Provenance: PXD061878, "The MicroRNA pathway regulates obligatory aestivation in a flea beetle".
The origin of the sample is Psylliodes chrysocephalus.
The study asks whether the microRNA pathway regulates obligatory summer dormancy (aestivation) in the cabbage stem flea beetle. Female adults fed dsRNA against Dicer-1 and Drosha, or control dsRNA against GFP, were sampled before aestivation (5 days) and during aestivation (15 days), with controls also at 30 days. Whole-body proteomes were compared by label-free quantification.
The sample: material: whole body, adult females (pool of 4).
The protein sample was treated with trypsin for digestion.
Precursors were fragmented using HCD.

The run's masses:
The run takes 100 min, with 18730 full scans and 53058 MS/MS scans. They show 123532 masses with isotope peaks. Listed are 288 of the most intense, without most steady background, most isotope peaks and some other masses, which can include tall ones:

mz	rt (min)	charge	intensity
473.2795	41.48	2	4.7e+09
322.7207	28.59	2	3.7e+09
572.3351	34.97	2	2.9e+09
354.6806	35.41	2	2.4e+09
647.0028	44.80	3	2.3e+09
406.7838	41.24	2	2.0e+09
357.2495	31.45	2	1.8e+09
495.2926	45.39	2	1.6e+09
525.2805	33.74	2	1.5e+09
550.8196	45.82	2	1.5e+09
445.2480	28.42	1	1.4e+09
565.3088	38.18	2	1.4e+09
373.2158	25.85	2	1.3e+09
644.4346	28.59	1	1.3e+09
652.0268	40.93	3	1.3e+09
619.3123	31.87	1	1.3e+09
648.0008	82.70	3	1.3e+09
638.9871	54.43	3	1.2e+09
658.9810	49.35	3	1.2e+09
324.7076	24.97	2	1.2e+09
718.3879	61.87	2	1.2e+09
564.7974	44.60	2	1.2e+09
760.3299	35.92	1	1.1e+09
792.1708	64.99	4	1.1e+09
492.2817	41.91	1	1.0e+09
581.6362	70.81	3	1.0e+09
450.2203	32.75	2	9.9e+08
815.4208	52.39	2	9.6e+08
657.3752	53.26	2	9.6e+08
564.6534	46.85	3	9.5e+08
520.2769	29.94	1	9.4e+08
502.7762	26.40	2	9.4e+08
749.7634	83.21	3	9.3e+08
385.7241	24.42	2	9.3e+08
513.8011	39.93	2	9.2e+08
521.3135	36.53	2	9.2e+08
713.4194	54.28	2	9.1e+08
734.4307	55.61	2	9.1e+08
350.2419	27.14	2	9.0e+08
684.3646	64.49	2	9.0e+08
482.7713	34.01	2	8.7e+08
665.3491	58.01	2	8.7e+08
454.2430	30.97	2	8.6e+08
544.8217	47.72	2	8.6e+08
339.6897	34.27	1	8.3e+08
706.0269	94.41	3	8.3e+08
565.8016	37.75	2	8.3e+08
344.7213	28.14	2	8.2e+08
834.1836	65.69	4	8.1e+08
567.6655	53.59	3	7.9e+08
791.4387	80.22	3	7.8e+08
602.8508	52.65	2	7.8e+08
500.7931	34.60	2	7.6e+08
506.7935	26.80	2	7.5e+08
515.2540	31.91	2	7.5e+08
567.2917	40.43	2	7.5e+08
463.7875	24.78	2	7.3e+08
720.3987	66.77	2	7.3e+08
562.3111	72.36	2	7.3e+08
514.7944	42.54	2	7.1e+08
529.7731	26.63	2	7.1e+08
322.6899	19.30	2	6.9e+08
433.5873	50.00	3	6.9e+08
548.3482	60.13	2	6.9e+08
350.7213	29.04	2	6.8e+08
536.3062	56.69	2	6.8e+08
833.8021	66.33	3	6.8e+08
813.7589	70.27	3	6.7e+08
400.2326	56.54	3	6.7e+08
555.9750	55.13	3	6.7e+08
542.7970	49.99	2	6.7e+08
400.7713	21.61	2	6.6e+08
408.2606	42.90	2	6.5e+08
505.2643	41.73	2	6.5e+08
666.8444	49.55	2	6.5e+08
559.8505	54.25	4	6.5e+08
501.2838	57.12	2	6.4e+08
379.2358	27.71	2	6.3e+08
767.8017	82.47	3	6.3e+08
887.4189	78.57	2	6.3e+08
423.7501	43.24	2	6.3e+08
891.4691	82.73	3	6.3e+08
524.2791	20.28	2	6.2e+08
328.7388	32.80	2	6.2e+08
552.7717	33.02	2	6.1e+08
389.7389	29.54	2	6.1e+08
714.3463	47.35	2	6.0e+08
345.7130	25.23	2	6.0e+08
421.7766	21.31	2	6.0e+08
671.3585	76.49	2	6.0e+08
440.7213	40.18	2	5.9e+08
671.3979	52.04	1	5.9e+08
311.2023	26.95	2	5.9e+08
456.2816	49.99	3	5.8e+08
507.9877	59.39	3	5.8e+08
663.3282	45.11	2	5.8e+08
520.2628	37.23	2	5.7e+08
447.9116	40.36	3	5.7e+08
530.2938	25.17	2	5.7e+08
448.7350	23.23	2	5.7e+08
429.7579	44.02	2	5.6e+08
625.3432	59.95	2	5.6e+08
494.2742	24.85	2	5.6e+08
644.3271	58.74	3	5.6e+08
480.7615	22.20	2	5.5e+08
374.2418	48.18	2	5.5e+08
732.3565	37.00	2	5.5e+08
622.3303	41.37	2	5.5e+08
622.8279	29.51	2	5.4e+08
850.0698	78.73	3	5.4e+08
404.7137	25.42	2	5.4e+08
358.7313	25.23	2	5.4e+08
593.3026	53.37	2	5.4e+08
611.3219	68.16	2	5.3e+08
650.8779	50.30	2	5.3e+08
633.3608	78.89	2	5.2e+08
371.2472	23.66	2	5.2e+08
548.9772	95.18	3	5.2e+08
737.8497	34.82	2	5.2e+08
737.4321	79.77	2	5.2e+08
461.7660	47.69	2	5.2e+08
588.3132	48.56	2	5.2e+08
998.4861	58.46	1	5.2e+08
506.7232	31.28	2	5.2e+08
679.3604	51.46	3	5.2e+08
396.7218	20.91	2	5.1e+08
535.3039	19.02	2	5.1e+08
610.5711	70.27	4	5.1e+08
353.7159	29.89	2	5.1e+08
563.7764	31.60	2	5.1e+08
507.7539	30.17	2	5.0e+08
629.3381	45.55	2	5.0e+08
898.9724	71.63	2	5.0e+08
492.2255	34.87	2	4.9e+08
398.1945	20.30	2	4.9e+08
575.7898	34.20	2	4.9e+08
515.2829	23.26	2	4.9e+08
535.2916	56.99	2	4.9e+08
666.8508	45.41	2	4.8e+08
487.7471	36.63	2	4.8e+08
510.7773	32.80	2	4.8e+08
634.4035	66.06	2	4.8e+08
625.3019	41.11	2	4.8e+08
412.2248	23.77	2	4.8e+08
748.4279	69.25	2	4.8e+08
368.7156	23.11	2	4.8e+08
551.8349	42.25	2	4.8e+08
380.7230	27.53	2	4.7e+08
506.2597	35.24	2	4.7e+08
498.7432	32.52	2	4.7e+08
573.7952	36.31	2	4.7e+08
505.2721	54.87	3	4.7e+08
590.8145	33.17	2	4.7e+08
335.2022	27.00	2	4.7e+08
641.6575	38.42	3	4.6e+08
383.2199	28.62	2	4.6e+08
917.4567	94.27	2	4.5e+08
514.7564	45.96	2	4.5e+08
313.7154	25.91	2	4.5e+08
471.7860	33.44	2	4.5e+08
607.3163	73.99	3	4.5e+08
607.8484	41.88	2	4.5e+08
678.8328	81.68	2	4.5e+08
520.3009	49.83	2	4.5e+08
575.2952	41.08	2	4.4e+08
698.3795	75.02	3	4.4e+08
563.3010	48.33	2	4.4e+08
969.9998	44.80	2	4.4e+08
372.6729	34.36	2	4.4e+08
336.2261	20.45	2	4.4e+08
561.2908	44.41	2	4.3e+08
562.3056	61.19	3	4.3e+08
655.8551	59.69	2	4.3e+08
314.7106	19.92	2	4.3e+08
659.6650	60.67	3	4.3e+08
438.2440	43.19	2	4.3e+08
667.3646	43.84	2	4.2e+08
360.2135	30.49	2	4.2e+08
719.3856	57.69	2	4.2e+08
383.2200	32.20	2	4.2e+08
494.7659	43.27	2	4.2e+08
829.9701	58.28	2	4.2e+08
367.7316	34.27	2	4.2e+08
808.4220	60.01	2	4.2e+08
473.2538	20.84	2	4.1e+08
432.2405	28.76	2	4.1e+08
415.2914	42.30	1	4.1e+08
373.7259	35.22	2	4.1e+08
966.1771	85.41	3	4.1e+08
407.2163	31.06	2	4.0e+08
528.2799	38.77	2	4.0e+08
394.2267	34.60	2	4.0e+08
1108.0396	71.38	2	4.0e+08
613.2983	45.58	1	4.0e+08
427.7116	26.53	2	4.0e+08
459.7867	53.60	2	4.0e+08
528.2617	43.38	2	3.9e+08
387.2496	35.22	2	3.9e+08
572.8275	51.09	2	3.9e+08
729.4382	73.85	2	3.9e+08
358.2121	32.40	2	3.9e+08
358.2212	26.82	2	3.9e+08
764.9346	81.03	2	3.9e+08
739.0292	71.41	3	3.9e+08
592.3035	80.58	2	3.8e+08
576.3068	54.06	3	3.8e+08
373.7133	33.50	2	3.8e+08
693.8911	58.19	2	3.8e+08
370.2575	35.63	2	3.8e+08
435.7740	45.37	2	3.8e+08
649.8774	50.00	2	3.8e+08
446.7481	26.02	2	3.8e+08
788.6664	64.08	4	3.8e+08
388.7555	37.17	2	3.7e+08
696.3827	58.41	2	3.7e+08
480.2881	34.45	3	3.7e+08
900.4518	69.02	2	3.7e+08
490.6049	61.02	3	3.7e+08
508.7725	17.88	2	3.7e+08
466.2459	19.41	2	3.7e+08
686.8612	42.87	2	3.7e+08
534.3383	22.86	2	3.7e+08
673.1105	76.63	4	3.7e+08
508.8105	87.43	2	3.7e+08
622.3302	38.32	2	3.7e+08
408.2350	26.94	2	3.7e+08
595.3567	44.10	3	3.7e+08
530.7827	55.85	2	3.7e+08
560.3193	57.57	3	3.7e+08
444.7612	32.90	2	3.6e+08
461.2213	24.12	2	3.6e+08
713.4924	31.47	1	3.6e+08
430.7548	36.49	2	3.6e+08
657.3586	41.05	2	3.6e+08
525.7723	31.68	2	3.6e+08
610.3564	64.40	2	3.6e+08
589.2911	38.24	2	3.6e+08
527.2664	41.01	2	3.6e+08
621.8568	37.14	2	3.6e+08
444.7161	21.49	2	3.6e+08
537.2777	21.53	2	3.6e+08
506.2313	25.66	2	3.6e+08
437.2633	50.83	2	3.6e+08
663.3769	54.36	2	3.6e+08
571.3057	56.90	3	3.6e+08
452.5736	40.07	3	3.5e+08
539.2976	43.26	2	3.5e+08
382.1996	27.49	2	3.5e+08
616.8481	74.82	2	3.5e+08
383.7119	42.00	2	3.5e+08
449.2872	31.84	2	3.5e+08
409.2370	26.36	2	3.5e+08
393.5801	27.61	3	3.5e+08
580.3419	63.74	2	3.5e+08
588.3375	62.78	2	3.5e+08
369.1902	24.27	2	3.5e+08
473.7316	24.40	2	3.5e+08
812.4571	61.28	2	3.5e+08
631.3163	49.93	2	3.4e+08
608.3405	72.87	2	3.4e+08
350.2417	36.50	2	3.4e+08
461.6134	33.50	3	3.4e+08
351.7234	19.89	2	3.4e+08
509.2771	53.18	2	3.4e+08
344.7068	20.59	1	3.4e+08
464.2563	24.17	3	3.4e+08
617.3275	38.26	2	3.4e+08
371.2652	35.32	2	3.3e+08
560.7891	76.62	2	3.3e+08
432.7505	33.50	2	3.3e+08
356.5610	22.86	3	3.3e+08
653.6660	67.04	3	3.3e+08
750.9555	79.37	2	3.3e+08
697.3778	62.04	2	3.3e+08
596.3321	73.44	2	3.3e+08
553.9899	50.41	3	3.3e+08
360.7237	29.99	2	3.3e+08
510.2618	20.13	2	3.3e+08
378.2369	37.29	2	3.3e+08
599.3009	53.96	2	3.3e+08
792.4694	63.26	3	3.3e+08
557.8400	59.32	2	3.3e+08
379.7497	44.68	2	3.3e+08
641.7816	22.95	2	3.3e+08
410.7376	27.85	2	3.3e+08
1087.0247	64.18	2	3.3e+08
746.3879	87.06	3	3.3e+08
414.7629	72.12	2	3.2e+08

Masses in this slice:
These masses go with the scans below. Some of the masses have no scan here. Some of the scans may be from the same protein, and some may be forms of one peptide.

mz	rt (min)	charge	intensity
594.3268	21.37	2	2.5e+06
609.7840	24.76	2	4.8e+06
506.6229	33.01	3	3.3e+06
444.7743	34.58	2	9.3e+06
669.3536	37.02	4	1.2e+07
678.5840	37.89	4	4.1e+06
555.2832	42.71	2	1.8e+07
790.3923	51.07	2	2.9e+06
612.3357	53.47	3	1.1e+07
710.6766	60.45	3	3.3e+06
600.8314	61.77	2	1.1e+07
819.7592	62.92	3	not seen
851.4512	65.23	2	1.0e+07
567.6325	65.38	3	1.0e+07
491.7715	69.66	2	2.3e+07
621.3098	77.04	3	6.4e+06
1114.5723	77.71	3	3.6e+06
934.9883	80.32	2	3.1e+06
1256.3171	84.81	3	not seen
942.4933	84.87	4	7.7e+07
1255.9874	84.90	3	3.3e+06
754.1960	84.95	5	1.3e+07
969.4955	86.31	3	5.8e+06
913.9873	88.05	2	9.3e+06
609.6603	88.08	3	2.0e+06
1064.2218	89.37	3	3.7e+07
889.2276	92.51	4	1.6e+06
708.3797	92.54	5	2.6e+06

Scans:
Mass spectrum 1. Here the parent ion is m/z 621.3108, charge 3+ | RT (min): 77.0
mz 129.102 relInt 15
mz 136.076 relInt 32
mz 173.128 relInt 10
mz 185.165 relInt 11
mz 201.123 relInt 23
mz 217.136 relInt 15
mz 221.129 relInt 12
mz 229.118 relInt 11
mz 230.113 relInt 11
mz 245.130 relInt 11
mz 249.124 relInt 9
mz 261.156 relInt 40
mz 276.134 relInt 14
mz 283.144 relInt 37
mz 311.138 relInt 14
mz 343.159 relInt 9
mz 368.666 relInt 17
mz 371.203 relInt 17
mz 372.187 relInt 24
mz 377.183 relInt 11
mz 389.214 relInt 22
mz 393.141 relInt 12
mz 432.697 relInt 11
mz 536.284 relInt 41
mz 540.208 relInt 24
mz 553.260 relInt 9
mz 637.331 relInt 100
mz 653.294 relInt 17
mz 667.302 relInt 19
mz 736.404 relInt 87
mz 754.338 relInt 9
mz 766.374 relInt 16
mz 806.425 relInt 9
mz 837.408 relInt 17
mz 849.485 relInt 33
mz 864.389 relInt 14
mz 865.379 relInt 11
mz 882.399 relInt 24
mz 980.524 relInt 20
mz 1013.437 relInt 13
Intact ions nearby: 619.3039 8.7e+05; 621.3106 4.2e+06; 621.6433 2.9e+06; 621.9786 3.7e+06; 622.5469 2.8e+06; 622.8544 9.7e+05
Rank 1: FYNDLTQMLVTFQNK
Certainty: 99%
Also possible: nothing close
Protein: BRO1 domain-containing protein (PSYICH_LOCUS7960, A0A9P0CPY3)
Peak assignments:
129.102 y1-H2O
136.076 Y immonium
173.128 internal-VT-CO
201.123 internal-VT
217.136 internal-ML-CO
221.129 internal-TF-CO
229.118 internal-DL
230.113 internal-TQ
245.130 internal-ML
249.124 internal-TF
261.156 y2
276.134 internal-FQ
283.144 a2
311.138 b2
343.159 internal-NDL
371.203 y3-H2O
372.187 y3-NH3
377.183 internal-TFQ
389.214 y3
393.141 internal-YND
536.284 y4
540.208 b4
637.331 y5
653.294 b5
736.404 y6
754.338 b6
849.485 y7
864.389 b7-H2O
865.379 b7-NH3
882.399 b7
980.524 y8
1013.437 b8

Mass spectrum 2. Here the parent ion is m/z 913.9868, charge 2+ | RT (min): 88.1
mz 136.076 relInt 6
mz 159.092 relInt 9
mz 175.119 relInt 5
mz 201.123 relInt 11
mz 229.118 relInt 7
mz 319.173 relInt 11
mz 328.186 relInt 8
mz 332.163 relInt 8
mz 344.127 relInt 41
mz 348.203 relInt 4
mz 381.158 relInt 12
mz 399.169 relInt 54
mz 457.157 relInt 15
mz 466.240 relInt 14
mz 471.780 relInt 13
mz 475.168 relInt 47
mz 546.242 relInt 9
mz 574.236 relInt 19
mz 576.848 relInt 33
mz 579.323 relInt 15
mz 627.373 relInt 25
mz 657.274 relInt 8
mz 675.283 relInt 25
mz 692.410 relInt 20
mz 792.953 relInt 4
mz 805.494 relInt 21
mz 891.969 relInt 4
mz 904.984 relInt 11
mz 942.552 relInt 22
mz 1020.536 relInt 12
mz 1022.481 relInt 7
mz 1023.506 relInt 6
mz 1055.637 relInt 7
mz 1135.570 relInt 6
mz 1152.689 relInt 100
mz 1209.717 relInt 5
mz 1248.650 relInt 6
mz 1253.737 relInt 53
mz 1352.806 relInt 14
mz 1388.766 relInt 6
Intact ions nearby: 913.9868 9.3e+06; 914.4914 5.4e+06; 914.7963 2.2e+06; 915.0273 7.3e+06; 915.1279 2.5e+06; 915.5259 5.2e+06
Rank 1: [Gln->pyro-Glu]-QMTMVTPLHLLLFGSR
Certainty: 99%
Also possible: nothing close
Protein: RNA helicase (PSYICH_LOCUS7741, A0A9P0CNC9)
Peak assignments:
175.119 y1
201.123 internal-VT
319.173 y3
332.163 internal-TMV
344.127 b3
348.203 internal-PLH
457.157 b4-H2O
466.240 y4
471.780 y8²⁺
475.168 b4
546.242 a5
574.236 b5
576.848 y10²⁺
579.323 y5
627.373 y11²⁺
657.274 b6-H2O
675.283 b6
692.410 y6
792.953 y14²⁺
805.494 y7
904.984 prec-H2O²⁺
942.552 y8
1022.481 b9
1055.637 y9
1135.570 b10
1152.689 y10
1248.650 b11
1253.737 y11
1352.806 y12

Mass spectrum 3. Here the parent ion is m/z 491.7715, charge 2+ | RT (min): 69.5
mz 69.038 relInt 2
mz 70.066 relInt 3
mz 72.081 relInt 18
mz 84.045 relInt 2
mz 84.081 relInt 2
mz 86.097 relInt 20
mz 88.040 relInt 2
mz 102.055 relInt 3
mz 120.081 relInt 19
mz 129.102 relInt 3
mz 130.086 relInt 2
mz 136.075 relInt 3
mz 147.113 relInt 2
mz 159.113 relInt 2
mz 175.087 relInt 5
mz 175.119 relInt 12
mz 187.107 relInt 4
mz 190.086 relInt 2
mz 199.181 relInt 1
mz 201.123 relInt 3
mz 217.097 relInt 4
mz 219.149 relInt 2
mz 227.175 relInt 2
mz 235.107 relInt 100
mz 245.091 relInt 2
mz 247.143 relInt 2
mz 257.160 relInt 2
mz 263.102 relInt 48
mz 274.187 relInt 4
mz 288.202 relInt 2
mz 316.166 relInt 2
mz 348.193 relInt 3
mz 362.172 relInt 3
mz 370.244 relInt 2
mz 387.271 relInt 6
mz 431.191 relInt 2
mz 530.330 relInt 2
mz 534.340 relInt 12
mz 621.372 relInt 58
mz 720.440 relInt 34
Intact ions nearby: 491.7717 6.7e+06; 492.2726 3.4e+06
Rank 1: DFVSFLVR
Certainty: 99%
Also possible: nothing close
Protein: RNA helicase (PSYICH_LOCUS7741, A0A9P0CNC9)
Peak assignments:
72.081 V immonium
86.097 L/I immonium
88.040 a1
120.081 F immonium
159.113 internal-VS-CO
175.119 y1
187.107 internal-VS
219.149 internal-FV-CO
235.107 a2
245.091 b2-H2O
247.143 internal-FV
257.160 y2-NH3
263.102 b2
274.187 y2
348.193 internal-SFL
362.172 b3
370.244 y3-NH3
387.271 y3
431.191 b4-H2O
534.340 y4
621.372 y5
720.440 y6

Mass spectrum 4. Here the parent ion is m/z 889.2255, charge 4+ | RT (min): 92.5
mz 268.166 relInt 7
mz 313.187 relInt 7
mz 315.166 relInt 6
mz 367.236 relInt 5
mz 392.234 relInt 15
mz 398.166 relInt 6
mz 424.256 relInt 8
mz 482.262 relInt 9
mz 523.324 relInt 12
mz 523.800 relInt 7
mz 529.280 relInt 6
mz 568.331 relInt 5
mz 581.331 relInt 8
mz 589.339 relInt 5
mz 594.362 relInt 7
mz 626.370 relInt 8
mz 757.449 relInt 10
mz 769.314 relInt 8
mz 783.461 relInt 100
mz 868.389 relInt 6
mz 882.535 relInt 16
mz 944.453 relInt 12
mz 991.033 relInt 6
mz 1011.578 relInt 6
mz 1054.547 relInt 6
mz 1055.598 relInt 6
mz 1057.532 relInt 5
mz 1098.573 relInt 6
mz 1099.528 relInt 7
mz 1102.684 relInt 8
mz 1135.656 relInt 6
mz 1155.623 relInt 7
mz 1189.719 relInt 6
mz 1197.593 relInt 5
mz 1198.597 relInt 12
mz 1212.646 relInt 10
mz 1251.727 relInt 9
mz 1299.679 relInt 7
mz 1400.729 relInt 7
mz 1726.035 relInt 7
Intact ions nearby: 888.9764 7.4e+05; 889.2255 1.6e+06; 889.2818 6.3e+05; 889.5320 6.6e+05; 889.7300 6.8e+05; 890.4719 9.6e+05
Rank 1: EASQMLNGLLASLNLP[Oxidation]AAIEVTSGGSEVPPSILEK at M+2
Certainty: 75%
Also possible: EASQM[Oxidation]LNGLLASLNLPAAIEVTSGGSEVPPSILEK at M+2 (10%)
Positional isomers that this scan does not fully resolve.
Protein: BRO1 domain-containing protein (PSYICH_LOCUS7960, A0A9P0CPY3)
Peak assignments (first sequence):
315.166 internal-SLN
392.234 y7²⁺
398.166 b4-H2O
783.461 y7
882.535 y8
944.453 b9
1011.578 y9
1057.532 b10
1155.623 y11
1197.593 b12-H2O
1198.597 b12-H2O isotope
1212.646 y12
1299.679 y13
1400.729 y14

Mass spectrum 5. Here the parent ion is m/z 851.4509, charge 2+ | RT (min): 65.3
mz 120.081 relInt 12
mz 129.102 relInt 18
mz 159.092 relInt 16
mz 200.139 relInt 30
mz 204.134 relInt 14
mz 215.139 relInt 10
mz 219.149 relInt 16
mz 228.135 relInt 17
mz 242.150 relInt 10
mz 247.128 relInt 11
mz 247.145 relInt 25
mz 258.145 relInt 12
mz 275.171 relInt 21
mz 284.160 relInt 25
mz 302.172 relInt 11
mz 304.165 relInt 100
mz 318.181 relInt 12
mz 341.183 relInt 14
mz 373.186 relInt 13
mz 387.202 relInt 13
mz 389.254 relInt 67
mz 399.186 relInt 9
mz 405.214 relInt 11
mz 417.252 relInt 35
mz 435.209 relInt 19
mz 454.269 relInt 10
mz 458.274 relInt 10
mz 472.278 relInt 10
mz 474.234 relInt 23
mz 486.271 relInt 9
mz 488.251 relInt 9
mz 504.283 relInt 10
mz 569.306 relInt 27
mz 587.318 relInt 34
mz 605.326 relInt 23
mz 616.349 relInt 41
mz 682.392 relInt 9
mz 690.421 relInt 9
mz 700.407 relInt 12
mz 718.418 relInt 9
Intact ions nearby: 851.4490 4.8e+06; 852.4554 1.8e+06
Rank 1: NIWDKEWIPMIAGK at M+1
Certainty: 55%
Also possible: nothing close
Protein: BRO1 domain-containing protein (PSYICH_LOCUS7960, A0A9P0CPY3), if the peptide is right
Peak assignments:
129.102 y1-H2O
159.092 W immonium
200.139 a2
204.134 y2
228.135 b2
258.145 y3-NH3
275.171 y3
616.349 y6

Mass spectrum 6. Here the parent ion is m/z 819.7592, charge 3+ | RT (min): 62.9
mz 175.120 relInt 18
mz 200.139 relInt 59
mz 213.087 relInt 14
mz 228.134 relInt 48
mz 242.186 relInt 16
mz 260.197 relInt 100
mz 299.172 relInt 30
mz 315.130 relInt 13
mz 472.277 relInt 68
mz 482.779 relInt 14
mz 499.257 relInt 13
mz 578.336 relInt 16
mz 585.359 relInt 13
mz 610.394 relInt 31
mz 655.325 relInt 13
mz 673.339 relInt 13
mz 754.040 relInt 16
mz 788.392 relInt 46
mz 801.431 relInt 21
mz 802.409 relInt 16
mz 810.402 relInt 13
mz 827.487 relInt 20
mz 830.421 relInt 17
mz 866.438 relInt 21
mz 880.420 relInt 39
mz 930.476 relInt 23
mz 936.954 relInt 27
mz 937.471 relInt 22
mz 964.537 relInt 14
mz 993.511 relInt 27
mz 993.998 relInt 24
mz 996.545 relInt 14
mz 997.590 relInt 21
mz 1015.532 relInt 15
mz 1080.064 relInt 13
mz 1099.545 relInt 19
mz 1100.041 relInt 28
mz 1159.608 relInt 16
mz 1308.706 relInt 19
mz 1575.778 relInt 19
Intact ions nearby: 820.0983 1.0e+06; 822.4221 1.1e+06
Rank 1: NLAEAVKDNDFIYHEIIPDIK
Certainty: 99%
Also possible: nothing close
Protein: BRO1 domain-containing protein (PSYICH_LOCUS7960, A0A9P0CPY3)
Peak assignments:
200.139 a2
213.087 internal-PD
228.134 b2
242.186 y2-H2O
260.197 y2
299.172 b3
472.277 y4
482.779 y8²⁺
499.257 b5
585.359 y5
827.487 y7
866.438 y14²⁺
880.420 b15²⁺
930.476 y15²⁺
936.954 b16²⁺
937.471 b9-H2O
964.537 y8
993.511 b17²⁺
1015.532 y17²⁺
1080.064 y18²⁺
1099.545 b19²⁺
1100.041 b19²⁺ isotope

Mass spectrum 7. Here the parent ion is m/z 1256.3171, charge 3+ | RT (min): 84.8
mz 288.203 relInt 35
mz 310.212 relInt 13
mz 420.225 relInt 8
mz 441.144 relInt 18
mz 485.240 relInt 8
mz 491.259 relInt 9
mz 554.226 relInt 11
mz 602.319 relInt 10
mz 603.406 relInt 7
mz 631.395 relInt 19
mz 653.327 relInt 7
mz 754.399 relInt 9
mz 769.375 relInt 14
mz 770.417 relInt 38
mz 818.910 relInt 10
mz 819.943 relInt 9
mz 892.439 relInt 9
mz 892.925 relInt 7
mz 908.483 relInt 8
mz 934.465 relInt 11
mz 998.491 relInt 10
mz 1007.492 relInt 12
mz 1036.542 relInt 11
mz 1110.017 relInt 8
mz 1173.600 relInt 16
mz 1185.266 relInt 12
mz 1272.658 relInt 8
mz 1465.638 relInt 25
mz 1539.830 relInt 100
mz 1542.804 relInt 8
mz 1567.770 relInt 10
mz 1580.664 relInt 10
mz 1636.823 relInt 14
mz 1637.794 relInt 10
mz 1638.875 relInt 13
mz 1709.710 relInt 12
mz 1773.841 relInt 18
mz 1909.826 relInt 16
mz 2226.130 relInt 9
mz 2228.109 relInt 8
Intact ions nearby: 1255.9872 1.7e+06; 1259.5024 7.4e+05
Rank 1: VLPLAHPMSQNFSDVFTELVPVAVHQALASYDIR at M+2
Certainty: 90%
Also possible: nothing close
Protein: BRO1 domain-containing protein (PSYICH_LOCUS7960, A0A9P0CPY3)
Peak assignments:
288.203 y2
310.212 b3
631.395 b6
653.327 y5
769.375 b14²⁺
770.417 y14²⁺
818.910 b15²⁺
819.943 y15²⁺
892.439 b16²⁺
908.483 y8
934.465 b17-NH3²⁺
998.491 b18-H2O²⁺
1007.492 b18²⁺
1036.542 y9
1173.600 y10
1272.658 y11
1539.830 y14
1567.770 y28²⁺
1636.823 b15
1638.875 y15
2226.130 b20

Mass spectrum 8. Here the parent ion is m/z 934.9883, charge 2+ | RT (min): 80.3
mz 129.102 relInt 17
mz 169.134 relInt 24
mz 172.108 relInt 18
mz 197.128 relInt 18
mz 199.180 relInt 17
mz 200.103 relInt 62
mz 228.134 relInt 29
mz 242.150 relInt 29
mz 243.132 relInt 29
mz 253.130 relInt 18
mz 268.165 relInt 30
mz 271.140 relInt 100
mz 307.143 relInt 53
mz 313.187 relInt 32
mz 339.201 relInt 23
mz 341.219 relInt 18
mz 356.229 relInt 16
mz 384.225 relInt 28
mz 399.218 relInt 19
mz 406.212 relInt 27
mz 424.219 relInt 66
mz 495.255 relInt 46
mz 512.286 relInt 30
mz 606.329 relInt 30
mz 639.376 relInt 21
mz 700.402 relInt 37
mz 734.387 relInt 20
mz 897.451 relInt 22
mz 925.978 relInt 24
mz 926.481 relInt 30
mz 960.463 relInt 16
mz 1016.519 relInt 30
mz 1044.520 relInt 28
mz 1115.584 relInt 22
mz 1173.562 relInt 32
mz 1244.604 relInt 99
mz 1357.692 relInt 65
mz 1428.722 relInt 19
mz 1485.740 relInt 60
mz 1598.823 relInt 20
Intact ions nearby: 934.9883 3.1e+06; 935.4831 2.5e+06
Rank 1: QAALGAIAEFYQSLVC[Carbamidomethyl]K
Certainty: 90%
Also possible: nothing close
Protein: BRO1 domain-containing protein (PSYICH_LOCUS7960, A0A9P0CPY3)
Peak assignments:
129.102 y1-H2O
172.108 a2
200.103 b2
242.150 internal-ALG
253.130 b3-H2O
271.140 b3
307.143 y2
313.187 internal-AALG
356.229 a4
384.225 b4
406.212 y3
424.219 b5-NH3
495.255 b6-NH3
512.286 b6
606.329 y5
734.387 y6
897.451 y7
925.978 prec-H2O²⁺
926.481 prec-H2O²⁺ isotope
1044.520 y8
1173.562 y9
1244.604 y10
1357.692 y11
1428.722 y12
1485.740 y13
1598.823 y14

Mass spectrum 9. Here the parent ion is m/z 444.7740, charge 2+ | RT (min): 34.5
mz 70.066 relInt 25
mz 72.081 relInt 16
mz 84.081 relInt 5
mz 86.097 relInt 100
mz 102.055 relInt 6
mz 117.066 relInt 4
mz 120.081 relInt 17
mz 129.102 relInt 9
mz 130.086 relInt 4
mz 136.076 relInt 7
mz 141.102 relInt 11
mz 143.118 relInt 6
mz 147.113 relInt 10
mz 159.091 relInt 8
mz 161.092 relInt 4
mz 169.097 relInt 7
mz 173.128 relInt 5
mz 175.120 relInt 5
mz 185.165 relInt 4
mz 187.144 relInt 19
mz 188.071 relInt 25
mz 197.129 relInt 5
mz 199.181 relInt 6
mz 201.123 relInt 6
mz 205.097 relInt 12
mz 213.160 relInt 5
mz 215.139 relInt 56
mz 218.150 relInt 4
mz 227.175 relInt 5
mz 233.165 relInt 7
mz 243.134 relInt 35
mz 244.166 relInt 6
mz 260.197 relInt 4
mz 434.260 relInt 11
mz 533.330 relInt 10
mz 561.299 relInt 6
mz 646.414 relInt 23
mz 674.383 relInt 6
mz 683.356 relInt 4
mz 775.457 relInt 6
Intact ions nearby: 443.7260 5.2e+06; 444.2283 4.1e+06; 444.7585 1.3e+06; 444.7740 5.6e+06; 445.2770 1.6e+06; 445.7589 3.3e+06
Rank 1: LELVSSLK
Certainty: 99%
Also possible: nothing close
Protein: RNA helicase (PSYICH_LOCUS7741, A0A9P0CNC9)
Peak assignments:
72.081 V immonium
84.081 K-NH3 immonium
86.097 L/I immonium
102.055 E immonium
129.102 y1-H2O
130.086 y1-NH3
147.113 y1
173.128 internal-SL-CO
185.165 internal-LV-CO
201.123 internal-SL
213.160 internal-LV
215.139 a2
243.134 b2
260.197 y2
434.260 y4
533.330 y5
646.414 y6
775.457 y7

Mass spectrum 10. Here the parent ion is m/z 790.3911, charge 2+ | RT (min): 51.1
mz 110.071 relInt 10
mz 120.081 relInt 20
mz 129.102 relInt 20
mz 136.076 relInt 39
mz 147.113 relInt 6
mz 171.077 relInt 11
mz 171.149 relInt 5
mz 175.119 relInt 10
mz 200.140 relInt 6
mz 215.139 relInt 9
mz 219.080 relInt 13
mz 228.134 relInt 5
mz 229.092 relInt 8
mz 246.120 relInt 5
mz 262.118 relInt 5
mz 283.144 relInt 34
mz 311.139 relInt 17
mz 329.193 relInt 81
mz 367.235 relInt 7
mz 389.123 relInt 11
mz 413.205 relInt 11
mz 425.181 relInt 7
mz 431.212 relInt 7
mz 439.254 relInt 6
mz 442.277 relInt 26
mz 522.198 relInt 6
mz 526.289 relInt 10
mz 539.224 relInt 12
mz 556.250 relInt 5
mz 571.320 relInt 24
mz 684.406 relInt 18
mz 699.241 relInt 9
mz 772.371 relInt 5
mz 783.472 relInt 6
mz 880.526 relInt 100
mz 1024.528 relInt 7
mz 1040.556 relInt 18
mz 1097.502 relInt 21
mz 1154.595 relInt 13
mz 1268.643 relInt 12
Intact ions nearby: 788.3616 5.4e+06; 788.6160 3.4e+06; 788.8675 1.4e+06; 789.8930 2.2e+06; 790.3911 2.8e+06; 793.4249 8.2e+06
Rank 1: YFNNC[Carbamidomethyl]PVIEIPGR at M+1
Certainty: 99%
Also possible: nothing close
Protein: RNA helicase (PSYICH_LOCUS7741, A0A9P0CNC9)
Peak assignments:
120.081 F immonium
136.076 Y immonium
175.119 y1
229.092 internal-NN
262.118 internal-FN
283.144 a2
311.139 b2
329.193 y3
389.123 internal-NNC[Carbamidomethyl]
425.181 b3
439.254 internal-PVIE
442.277 y4
522.198 b4-NH3
539.224 b4
571.320 y5
684.406 y6
783.472 y7
880.526 y8
1040.556 y9
1154.595 y10
1268.643 y11

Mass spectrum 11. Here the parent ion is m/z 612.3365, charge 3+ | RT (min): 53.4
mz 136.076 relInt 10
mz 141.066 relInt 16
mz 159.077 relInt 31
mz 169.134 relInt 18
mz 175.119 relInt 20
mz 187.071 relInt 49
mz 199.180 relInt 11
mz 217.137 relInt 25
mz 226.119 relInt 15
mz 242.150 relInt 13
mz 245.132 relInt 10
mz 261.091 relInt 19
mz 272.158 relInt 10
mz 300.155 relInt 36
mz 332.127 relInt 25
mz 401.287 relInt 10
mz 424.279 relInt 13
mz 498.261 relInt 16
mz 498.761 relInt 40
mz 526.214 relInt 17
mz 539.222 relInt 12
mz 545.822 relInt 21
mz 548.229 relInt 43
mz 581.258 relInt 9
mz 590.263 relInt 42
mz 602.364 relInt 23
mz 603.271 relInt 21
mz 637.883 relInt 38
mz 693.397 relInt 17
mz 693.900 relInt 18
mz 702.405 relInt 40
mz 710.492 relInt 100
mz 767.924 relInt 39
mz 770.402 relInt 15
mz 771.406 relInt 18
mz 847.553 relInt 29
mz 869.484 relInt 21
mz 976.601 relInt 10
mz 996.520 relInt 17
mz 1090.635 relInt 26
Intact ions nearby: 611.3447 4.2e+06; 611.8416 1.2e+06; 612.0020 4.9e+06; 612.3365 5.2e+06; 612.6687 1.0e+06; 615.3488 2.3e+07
Rank 1: GEIMEAINEHPVIIIR at M+1
Certainty: 99%
Also possible: nothing close
Protein: RNA helicase (PSYICH_LOCUS7741, A0A9P0CNC9)
Peak assignments:
159.077 a2
175.119 y1
187.071 b2
217.137 internal-IM-CO
245.132 internal-IM
261.091 internal-ME
272.158 a3
300.155 b3
332.127 internal-MEA
401.287 y3
424.279 y7²⁺
545.822 y9²⁺
602.364 y10²⁺
637.883 y11²⁺
693.397 y12-H2O²⁺
693.900 y12-H2O²⁺ isotope
702.405 y12²⁺
710.492 y6
767.924 y13²⁺
847.553 y7
976.601 y8
1090.635 y9

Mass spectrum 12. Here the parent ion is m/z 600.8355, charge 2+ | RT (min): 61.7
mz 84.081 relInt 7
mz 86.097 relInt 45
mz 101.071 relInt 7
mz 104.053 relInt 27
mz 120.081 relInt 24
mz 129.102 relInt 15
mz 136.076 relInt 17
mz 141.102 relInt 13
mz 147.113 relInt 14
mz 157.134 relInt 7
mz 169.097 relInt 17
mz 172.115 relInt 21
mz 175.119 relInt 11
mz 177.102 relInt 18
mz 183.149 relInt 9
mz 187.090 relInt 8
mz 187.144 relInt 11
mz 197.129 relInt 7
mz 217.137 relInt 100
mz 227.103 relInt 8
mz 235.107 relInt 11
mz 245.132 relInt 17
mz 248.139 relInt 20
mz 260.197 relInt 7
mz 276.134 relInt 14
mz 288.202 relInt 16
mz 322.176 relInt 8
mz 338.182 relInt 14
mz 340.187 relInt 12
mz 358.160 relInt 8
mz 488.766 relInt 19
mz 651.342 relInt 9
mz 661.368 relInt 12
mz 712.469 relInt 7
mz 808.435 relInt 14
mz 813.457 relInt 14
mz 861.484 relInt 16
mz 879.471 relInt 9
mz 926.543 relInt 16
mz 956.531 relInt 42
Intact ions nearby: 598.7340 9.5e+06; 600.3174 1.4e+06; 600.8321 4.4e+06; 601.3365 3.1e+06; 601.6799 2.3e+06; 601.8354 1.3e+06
Rank 1: MIDELPELLK
Certainty: 90%
Also possible: nothing close
Protein: BRO1 domain-containing protein (PSYICH_LOCUS7960, A0A9P0CPY3)
Peak assignments:
84.081 K-NH3 immonium
86.097 L/I immonium
104.053 M immonium
129.102 y1-H2O
147.113 y1
217.137 a2
245.132 b2
260.197 y2
322.176 internal-ELP-H2O
340.187 internal-ELP
358.160 internal-IDE
956.531 y8

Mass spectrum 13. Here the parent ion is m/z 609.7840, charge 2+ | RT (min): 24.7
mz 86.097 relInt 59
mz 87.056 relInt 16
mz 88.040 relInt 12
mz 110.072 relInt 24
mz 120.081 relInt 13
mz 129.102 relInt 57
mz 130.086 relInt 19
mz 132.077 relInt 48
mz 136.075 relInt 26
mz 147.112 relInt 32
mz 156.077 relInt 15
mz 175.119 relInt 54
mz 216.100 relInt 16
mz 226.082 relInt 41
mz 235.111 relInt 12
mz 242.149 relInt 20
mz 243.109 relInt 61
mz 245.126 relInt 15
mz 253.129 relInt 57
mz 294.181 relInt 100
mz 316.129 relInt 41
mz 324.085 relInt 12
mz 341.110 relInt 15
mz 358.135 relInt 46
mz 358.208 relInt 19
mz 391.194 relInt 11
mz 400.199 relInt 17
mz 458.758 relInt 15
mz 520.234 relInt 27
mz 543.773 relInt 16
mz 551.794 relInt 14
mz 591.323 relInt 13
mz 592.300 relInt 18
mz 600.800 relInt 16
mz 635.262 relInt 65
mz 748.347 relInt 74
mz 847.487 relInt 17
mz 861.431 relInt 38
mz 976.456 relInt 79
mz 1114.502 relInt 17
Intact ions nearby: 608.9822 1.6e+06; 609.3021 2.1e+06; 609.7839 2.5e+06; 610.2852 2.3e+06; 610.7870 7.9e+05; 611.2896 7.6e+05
Rank 1: NQDILDETDR
Certainty: 99%
Also possible: nothing close
Protein: BRO1 domain-containing protein (PSYICH_LOCUS7960, A0A9P0CPY3)
Peak assignments:
86.097 L/I immonium
87.056 a1
88.040 D immonium
175.119 y1
226.082 b2-NH3
243.109 b2
341.110 b3-NH3
358.135 b3
391.194 y3
520.234 y4
635.262 y5
748.347 y6
861.431 y7
976.456 y8

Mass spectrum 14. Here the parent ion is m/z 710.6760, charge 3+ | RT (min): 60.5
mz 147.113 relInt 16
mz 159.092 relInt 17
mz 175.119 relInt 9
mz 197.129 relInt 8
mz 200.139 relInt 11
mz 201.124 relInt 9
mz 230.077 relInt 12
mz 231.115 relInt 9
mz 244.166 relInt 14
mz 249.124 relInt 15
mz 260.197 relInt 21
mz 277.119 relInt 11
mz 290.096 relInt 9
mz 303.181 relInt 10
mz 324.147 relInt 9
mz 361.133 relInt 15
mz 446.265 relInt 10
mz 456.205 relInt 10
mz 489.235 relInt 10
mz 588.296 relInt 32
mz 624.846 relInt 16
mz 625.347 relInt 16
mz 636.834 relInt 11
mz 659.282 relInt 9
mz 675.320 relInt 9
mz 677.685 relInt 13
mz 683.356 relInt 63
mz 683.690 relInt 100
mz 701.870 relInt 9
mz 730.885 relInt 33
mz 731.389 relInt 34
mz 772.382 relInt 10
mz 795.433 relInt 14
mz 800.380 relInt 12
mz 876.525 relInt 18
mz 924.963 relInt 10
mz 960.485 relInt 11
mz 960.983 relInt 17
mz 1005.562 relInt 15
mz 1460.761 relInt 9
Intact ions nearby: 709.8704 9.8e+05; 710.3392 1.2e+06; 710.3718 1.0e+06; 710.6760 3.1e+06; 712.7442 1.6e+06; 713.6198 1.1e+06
Rank 1: HSDHVAMLTAFELWDQAR at M+3
Certainty: 60%
Also possible: nothing close
Protein: RNA helicase (PSYICH_LOCUS7741, A0A9P0CNC9), if the peptide is right
Peak assignments:
159.092 W immonium
175.119 y1
324.147 b6²⁺
489.235 y4
675.320 y5

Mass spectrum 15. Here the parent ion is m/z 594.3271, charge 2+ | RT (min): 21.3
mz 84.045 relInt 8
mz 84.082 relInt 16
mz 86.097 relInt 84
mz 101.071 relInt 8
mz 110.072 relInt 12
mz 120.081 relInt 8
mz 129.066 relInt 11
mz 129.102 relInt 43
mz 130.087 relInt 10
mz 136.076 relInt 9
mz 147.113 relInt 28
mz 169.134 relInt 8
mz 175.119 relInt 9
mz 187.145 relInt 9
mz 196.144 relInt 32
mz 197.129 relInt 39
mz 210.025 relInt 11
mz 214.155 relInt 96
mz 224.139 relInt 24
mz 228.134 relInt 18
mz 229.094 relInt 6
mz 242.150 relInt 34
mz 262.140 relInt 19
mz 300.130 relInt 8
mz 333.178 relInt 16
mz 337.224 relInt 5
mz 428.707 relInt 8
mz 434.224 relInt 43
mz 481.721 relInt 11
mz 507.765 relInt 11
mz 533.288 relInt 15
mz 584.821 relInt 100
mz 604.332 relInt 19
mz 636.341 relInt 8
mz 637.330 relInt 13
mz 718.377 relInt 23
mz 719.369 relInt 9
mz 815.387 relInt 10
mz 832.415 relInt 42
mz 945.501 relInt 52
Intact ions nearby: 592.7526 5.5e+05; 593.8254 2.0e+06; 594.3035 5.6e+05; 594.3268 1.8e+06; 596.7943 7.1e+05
Rank 1: QIINNAVTADK at M+1
Certainty: 99%
Also possible: nothing close
Protein: BRO1 domain-containing protein (PSYICH_LOCUS7960, A0A9P0CPY3)
Peak assignments:
84.045 Q-NH3 immonium
84.082 K-NH3 immonium
86.097 L/I immonium
101.071 a1
129.102 y1-H2O
130.087 y1-NH3
147.113 y1
214.155 a2
224.139 b2-H2O
228.134 internal-IN
229.094 internal-NN
242.150 b2
262.140 y2
300.130 internal-NNA
333.178 y3
337.224 b3-H2O
434.224 y4
533.288 y5
584.821 prec-H2O²⁺
604.332 y6
636.341 b6-H2O
637.330 b6-NH3
718.377 y7
815.387 y8-NH3
832.415 y8
945.501 y9

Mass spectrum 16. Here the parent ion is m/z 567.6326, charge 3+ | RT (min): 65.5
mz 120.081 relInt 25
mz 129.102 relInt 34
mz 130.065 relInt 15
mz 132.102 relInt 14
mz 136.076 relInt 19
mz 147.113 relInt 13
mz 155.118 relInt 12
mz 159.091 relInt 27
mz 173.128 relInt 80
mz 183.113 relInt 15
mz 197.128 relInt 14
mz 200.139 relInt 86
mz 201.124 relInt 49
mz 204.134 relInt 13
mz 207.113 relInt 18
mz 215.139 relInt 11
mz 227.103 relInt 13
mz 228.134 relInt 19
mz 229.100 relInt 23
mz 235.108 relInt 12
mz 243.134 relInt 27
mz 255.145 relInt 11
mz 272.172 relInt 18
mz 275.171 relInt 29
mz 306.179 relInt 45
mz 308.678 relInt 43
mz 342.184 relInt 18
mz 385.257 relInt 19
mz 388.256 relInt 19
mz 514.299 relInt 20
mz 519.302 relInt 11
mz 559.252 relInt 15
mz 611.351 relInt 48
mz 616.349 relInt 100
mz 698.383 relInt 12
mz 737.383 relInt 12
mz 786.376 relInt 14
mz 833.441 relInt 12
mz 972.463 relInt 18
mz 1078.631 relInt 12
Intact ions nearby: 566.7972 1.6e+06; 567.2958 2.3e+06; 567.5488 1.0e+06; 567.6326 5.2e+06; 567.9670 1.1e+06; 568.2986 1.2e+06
Rank 1: NIWDKEWIPMIAGK
Certainty: 99%
Also possible: nothing close
Protein: BRO1 domain-containing protein (PSYICH_LOCUS7960, A0A9P0CPY3)
Peak assignments:
129.102 y1-H2O
147.113 y1
159.091 W immonium
200.139 a2
204.134 y2
228.134 b2
275.171 y3
308.678 y6²⁺
342.184 internal-IPM
388.256 y4
519.302 y5
559.252 internal-WDKE
616.349 y6
737.383 y12²⁺
786.376 b6
972.463 b7
Looks chimeric with: SLVSFMYDDKPVLASPEIPR, 4+, precursor 566.80. Ions: b2 201.124, y2 272.172, y3 385.257, y4 514.299, y5 611.351, y6 698.383, y10 1078.631

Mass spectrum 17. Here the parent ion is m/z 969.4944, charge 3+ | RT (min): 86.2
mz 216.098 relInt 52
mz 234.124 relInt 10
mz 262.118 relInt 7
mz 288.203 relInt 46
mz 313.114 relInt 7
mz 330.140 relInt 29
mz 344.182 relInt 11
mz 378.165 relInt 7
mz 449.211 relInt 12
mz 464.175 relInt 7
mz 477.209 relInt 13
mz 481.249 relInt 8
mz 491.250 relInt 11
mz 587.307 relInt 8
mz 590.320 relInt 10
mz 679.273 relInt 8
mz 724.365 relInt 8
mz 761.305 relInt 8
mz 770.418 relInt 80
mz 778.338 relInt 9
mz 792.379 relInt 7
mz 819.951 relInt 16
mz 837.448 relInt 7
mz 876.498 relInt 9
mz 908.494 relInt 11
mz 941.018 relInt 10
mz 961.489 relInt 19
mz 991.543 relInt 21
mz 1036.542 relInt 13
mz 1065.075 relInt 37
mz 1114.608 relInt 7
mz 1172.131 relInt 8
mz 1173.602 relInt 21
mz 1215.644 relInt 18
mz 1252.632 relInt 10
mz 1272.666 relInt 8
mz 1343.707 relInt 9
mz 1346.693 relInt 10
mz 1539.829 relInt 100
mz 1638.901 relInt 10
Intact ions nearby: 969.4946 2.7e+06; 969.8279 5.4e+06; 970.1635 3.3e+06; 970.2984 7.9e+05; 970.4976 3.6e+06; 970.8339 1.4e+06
Rank 1: SQNFSDVFTELVPVAVHQALASYDIR
Certainty: 99%
Also possible: nothing close
Protein: BRO1 domain-containing protein (PSYICH_LOCUS7960, A0A9P0CPY3)
Peak assignments:
216.098 b2
234.124 internal-NF-CO
262.118 internal-NF
288.203 y2
313.114 b3-NH3
330.140 b3
344.182 internal-TEL
378.165 internal-FTE
449.211 a4
464.175 internal-NFSD
477.209 b4
491.250 internal-FTEL
587.307 y10²⁺
679.273 b6
724.365 y6
761.305 b7-NH3
770.418 y14²⁺
778.338 b7
819.951 y15²⁺
837.448 y7
876.498 y16²⁺
908.494 y8
941.018 y17²⁺
991.543 y18²⁺
1036.542 y9
1065.075 y19²⁺
1114.608 y20²⁺
1172.131 y21²⁺
1173.602 y10
1215.644 y22²⁺
1252.632 b23²⁺
1272.666 y11
1343.707 y12
1539.829 y14
1638.901 y15

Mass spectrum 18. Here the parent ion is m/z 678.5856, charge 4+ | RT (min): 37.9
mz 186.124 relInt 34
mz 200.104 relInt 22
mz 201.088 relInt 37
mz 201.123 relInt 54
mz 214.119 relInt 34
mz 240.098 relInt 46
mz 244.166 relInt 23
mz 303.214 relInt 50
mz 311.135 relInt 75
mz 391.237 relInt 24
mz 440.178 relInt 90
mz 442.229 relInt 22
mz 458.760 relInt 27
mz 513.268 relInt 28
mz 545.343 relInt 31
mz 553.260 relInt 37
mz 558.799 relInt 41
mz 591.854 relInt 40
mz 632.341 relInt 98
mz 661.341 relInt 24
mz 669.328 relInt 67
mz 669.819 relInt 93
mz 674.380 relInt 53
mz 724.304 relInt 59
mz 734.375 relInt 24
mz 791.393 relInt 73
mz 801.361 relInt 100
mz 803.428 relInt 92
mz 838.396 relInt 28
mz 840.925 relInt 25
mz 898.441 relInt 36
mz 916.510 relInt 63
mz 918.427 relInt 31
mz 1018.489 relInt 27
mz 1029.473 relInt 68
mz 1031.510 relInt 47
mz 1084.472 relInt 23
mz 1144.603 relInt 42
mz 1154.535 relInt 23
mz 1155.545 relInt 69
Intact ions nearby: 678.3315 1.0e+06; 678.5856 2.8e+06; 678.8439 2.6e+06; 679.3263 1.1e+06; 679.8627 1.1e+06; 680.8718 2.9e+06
Rank 1: KVEEAEDLDVNAQIHGNWTVENAK at M+2
Certainty: 90%
Also possible: nothing close
Protein: RNA helicase (PSYICH_LOCUS7741, A0A9P0CNC9)
Peak assignments:
201.123 y2-NH3
442.229 internal-LDVN
661.341 y6
734.375 y13²⁺
791.393 y14²⁺
801.361 b7
840.925 y15²⁺
898.441 y16²⁺
1018.489 y9
1029.473 b9
1155.545 y10

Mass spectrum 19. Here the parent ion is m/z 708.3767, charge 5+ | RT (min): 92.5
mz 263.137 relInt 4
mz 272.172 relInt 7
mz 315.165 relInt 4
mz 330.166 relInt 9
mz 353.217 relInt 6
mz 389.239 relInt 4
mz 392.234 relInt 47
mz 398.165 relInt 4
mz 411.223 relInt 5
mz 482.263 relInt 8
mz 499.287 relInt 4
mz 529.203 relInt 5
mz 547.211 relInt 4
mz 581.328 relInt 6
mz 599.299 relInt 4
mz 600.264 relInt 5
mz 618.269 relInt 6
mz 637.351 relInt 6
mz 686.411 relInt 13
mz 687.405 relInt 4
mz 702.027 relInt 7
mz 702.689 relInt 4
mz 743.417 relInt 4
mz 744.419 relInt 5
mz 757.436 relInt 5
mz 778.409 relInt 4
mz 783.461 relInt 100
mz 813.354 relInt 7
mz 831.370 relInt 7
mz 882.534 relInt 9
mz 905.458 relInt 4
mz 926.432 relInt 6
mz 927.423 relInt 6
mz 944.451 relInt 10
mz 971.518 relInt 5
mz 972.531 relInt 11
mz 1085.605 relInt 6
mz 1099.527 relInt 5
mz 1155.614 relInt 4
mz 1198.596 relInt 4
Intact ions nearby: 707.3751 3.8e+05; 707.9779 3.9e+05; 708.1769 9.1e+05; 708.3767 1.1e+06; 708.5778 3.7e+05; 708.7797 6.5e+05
Rank 1: EASQMLNGLLASLNLPAAIEVTSGGSEVPPSILEK at M+2
Certainty: 55%
Also possible: EASQMLNGLLASLN[Deamidated]LPAAIEVTSGGSEVPPSILEK at M+1 (5%)
Either deamidation, or the instrument picked a heavier isotope.
Protein: BRO1 domain-containing protein (PSYICH_LOCUS7960, A0A9P0CPY3), if the peptide is right
Peak assignments (first sequence):
315.165 internal-SLN
330.166 internal-EVT
353.217 internal-LPAA
389.239 y3
392.234 y7²⁺
398.165 b4-H2O
482.263 internal-PAAIE
529.203 b5-H2O
547.211 b5
581.328 internal-PAAIEV
637.351 internal-PPSILE
686.411 y6
783.461 y7
813.354 b8-H2O
831.370 b8
882.534 y8
926.432 b9-H2O
927.423 b9-NH3
944.451 b9
1155.614 y11
1198.596 b12-NH3

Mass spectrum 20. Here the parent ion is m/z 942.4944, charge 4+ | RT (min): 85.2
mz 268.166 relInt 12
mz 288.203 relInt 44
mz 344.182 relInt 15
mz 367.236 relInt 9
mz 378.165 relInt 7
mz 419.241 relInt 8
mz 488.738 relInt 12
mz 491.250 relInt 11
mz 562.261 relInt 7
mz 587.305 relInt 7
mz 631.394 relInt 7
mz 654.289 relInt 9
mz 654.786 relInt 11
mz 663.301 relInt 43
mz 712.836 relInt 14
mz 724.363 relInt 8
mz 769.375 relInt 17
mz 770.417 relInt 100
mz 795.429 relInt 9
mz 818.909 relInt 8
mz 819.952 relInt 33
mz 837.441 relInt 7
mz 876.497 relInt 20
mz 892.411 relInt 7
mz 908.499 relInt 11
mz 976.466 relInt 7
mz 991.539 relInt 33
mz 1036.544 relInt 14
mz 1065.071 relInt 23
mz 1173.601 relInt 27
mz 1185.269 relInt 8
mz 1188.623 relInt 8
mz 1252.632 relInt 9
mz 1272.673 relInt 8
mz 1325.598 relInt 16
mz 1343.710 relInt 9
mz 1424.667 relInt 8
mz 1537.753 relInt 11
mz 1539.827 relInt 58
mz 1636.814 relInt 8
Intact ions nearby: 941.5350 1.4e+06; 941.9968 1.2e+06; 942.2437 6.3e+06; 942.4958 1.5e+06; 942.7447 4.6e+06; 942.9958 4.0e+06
Rank 1: VLPLAHPMSQNFSDVFTELVPVAVHQALASYDIR at M+2
Certainty: 90%
Also possible: nothing close
Protein: BRO1 domain-containing protein (PSYICH_LOCUS7960, A0A9P0CPY3)
Peak assignments:
268.166 internal-PVA
288.203 y2
344.182 internal-TEL
367.236 internal-VPVA
378.165 internal-FTE
419.241 internal-PLAH
491.250 internal-FTEL
587.305 y10²⁺
631.394 b6
724.363 y6
769.375 b14²⁺
770.417 y14²⁺
818.909 b15²⁺
819.952 y15²⁺
837.441 y7
876.497 y16²⁺
991.539 y18²⁺
1036.544 y9
1065.071 y19²⁺
1173.601 y10
1188.623 b11
1272.673 y11
1343.710 y12
1537.753 b14
1539.827 y14
1636.814 b15

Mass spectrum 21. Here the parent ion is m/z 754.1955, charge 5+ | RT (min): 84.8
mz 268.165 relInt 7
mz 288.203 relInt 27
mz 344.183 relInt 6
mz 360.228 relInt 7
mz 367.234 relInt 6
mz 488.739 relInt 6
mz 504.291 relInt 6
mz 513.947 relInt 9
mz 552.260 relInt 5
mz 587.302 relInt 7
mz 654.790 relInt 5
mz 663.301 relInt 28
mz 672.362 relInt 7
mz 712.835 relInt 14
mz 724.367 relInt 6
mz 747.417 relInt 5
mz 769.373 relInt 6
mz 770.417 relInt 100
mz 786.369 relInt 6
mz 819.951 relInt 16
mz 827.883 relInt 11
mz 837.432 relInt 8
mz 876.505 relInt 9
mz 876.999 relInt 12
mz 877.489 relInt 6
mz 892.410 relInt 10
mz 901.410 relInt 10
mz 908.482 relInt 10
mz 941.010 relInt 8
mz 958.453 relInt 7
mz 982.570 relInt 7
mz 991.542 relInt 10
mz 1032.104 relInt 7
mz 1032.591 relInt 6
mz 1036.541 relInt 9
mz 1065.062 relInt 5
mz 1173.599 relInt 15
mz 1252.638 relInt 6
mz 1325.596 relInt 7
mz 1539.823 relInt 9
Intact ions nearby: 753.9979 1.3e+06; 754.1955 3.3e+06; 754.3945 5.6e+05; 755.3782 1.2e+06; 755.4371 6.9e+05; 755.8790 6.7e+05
Rank 1: VLPLAHPMSQNFSDVFTELVPVAVHQALASYDIR at M+2
Certainty: 85%
Also possible: nothing close
Protein: BRO1 domain-containing protein (PSYICH_LOCUS7960, A0A9P0CPY3)
Peak assignments:
268.165 internal-PVA
288.203 y2
344.183 internal-TEL
367.234 internal-VPVA
504.291 internal-PVAVH
513.947 y14³⁺
587.302 y10²⁺
672.362 y12²⁺
724.367 y6
769.373 b14²⁺
770.417 y14²⁺
819.951 y15²⁺
837.432 y7
876.505 y16²⁺
876.999 y16²⁺ isotope
908.482 y8
941.010 y17²⁺
991.542 y18²⁺
1036.541 y9
1065.062 y19²⁺
1173.599 y10
1539.823 y14

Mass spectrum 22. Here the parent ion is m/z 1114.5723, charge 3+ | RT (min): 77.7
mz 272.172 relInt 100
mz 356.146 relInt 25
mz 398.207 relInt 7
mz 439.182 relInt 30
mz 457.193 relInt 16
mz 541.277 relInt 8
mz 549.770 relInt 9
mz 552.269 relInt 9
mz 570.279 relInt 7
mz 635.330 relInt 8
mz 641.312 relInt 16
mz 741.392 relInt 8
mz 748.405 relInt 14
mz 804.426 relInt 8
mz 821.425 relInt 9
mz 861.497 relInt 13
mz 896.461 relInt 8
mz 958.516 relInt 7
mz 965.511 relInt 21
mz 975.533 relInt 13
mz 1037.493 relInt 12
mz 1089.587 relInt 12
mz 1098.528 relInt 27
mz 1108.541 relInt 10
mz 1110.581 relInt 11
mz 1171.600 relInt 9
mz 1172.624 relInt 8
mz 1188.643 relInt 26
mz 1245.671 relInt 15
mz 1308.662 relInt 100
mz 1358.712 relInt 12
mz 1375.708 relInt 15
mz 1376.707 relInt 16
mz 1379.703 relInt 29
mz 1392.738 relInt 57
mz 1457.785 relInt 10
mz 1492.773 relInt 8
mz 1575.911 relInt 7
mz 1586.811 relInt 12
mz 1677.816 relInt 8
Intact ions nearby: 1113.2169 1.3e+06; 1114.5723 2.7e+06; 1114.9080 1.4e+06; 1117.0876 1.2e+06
Rank 1: HQLQQILNNVGFPEETLAPLPMETVGPDPR at M+1
Certainty: 99%
Also possible: nothing close
Protein: RNA helicase (PSYICH_LOCUS7741, A0A9P0CNC9)
Peak assignments:
272.172 y2
356.146 internal-PEE
457.193 internal-PEET
541.277 y5
549.770 y10²⁺
570.279 internal-PEETL
635.330 b5
641.312 internal-PEETLA
741.392 y7
748.405 b6
861.497 b7
958.516 b8-NH3
975.533 b8
1089.587 b9
1098.528 y10
1108.541 prec-NH3³⁺
1171.600 b10-NH3
1188.643 b10
1245.671 b11
1308.662 y12
1375.708 b12-NH3
1376.707 b12-NH3 isotope
1379.703 y13
1392.738 b12
1492.773 y14

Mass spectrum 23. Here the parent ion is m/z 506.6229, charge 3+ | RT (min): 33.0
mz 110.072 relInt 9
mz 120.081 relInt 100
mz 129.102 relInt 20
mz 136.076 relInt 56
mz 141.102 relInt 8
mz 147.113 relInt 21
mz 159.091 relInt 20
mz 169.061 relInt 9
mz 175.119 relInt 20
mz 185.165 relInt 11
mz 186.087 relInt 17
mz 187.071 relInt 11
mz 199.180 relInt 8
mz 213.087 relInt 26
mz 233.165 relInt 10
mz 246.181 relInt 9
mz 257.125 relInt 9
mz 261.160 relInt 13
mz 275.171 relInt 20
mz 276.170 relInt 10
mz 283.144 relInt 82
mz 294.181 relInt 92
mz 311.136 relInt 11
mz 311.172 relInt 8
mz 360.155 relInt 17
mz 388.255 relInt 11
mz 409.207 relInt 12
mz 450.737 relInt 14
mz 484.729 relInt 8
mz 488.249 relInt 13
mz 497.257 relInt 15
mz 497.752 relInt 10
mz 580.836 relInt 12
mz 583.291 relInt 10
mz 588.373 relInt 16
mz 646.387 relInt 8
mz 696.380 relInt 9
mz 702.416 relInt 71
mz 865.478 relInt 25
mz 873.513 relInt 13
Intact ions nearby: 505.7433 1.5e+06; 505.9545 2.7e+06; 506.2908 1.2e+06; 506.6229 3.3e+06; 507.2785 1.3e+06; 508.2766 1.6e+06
Rank 1: ANAVSSLGGITELKR at M+2
Certainty: 90%
Also possible: nothing close
Protein: BRO1 domain-containing protein (PSYICH_LOCUS7960, A0A9P0CPY3)
Peak assignments:
169.061 b2-NH3
175.119 y1
186.087 b2
257.125 b3
580.836 y11²⁺
646.387 y5
873.513 y8

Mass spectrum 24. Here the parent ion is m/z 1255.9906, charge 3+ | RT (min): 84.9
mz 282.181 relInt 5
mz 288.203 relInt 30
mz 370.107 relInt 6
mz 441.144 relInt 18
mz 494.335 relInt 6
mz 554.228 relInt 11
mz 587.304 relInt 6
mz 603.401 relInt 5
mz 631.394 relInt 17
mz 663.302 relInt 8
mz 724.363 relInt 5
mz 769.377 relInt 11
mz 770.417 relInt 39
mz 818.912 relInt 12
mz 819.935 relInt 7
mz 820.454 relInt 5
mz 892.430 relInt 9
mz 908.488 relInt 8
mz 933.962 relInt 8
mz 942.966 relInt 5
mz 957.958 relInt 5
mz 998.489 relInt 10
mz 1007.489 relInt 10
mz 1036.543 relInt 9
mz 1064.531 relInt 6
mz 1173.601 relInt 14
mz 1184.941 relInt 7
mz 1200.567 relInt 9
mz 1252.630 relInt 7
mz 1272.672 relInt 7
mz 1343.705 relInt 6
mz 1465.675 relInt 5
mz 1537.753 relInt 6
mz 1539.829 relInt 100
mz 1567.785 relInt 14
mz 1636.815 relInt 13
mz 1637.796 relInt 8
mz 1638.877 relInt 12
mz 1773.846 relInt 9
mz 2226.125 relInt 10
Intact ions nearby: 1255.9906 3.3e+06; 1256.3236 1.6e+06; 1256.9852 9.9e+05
Rank 1: VLPLAHPMSQNFSDVFTELVPVAVHQALASYDIR at M+1
Certainty: 90%
Also possible: nothing close
Protein: BRO1 domain-containing protein (PSYICH_LOCUS7960, A0A9P0CPY3)
Peak assignments:
282.181 internal-PLA
288.203 y2
494.335 b5
587.304 y10²⁺
603.401 a6
631.394 b6
724.363 y6
769.377 b14²⁺
770.417 y14²⁺
818.912 b15²⁺
908.488 y8
933.962 b17-H2O²⁺
942.966 b17²⁺
998.489 b18-H2O²⁺
1007.489 b18²⁺
1036.543 y9
1173.601 y10
1184.941 y32³⁺
1272.672 y11
1343.705 y12
1537.753 b14
1539.829 y14
1567.785 y28²⁺
1636.815 b15
2226.125 b20

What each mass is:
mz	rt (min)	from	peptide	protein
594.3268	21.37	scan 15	QIINNAVTADK at M+1	BRO1 domain-containing protein (A0A9P0CPY3)
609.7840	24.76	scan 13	NQDILDETDR	BRO1 domain-containing protein (A0A9P0CPY3)
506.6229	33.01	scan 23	ANAVSSLGGITELKR at M+2	BRO1 domain-containing protein (A0A9P0CPY3)
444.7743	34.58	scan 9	LELVSSLK	RNA helicase (A0A9P0CNC9)
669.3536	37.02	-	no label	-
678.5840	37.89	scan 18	KVEEAEDLDVNAQIHGNWTVENAK at M+2	RNA helicase (A0A9P0CNC9)
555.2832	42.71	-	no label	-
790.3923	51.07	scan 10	YFNNC[Carbamidomethyl]PVIEIPGR at M+1	RNA helicase (A0A9P0CNC9)
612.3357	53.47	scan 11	GEIMEAINEHPVIIIR at M+1	RNA helicase (A0A9P0CNC9)
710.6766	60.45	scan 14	HSDHVAMLTAFELWDQAR at M+3 (uncertain)	RNA helicase (A0A9P0CNC9), if the peptide is right
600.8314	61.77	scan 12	MIDELPELLK	BRO1 domain-containing protein (A0A9P0CPY3)
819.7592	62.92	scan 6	NLAEAVKDNDFIYHEIIPDIK	BRO1 domain-containing protein (A0A9P0CPY3)
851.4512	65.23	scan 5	NIWDKEWIPMIAGK at M+1 (uncertain)	BRO1 domain-containing protein (A0A9P0CPY3), if the peptide is right
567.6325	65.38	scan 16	NIWDKEWIPMIAGK	BRO1 domain-containing protein (A0A9P0CPY3)
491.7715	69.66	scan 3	DFVSFLVR	RNA helicase (A0A9P0CNC9)
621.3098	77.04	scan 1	FYNDLTQMLVTFQNK	BRO1 domain-containing protein (A0A9P0CPY3)
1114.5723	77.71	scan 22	HQLQQILNNVGFPEETLAPLPMETVGPDPR at M+1	RNA helicase (A0A9P0CNC9)
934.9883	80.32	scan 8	QAALGAIAEFYQSLVC[Carbamidomethyl]K	BRO1 domain-containing protein (A0A9P0CPY3)
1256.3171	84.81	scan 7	VLPLAHPMSQNFSDVFTELVPVAVHQALASYDIR at M+2	BRO1 domain-containing protein (A0A9P0CPY3)
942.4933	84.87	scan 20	VLPLAHPMSQNFSDVFTELVPVAVHQALASYDIR at M+2	BRO1 domain-containing protein (A0A9P0CPY3)
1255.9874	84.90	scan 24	VLPLAHPMSQNFSDVFTELVPVAVHQALASYDIR at M+1	BRO1 domain-containing protein (A0A9P0CPY3)
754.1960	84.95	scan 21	VLPLAHPMSQNFSDVFTELVPVAVHQALASYDIR at M+2	BRO1 domain-containing protein (A0A9P0CPY3)
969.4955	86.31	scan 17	SQNFSDVFTELVPVAVHQALASYDIR	BRO1 domain-containing protein (A0A9P0CPY3)
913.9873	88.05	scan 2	[Gln->pyro-Glu]-QMTMVTPLHLLLFGSR	RNA helicase (A0A9P0CNC9)
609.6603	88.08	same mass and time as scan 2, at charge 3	[Gln->pyro-Glu]-QMTMVTPLHLLLFGSR	RNA helicase (A0A9P0CNC9)
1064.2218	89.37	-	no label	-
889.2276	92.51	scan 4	EASQMLNGLLASLNLP[Oxidation]AAIEVTSGGSEVPPSILEK at M+2 (site uncertain)	BRO1 domain-containing protein (A0A9P0CPY3)
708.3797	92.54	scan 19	EASQMLNGLLASLNLPAAIEVTSGGSEVPPSILEK at M+2 (uncertain)	BRO1 domain-containing protein (A0A9P0CPY3), if the peptide is right

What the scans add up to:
- Scans 1, 4, 6, 7, 8, 12, 13, 15, 16, 17, 20, 21, 23 and 24: 11 peptides of BRO1 domain-containing protein (PSYICH_LOCUS7960, A0A9P0CPY3). These scans cover residues 71-101, 142-162, 175-208, 222-281, 283-292, 333-343 and 509-523 of its 633 residues. Scans 5 and 19 may belong here too.
- Scans 2, 3, 9, 10, 11, 18 and 22: 7 peptides of RNA helicase (PSYICH_LOCUS7741, A0A9P0CNC9). These scans cover residues 65-72, 144-167, 365-372, 388-403, 547-559, 962-991 and 1060-1075 of its 1244 residues. Scan 14 may belong here too.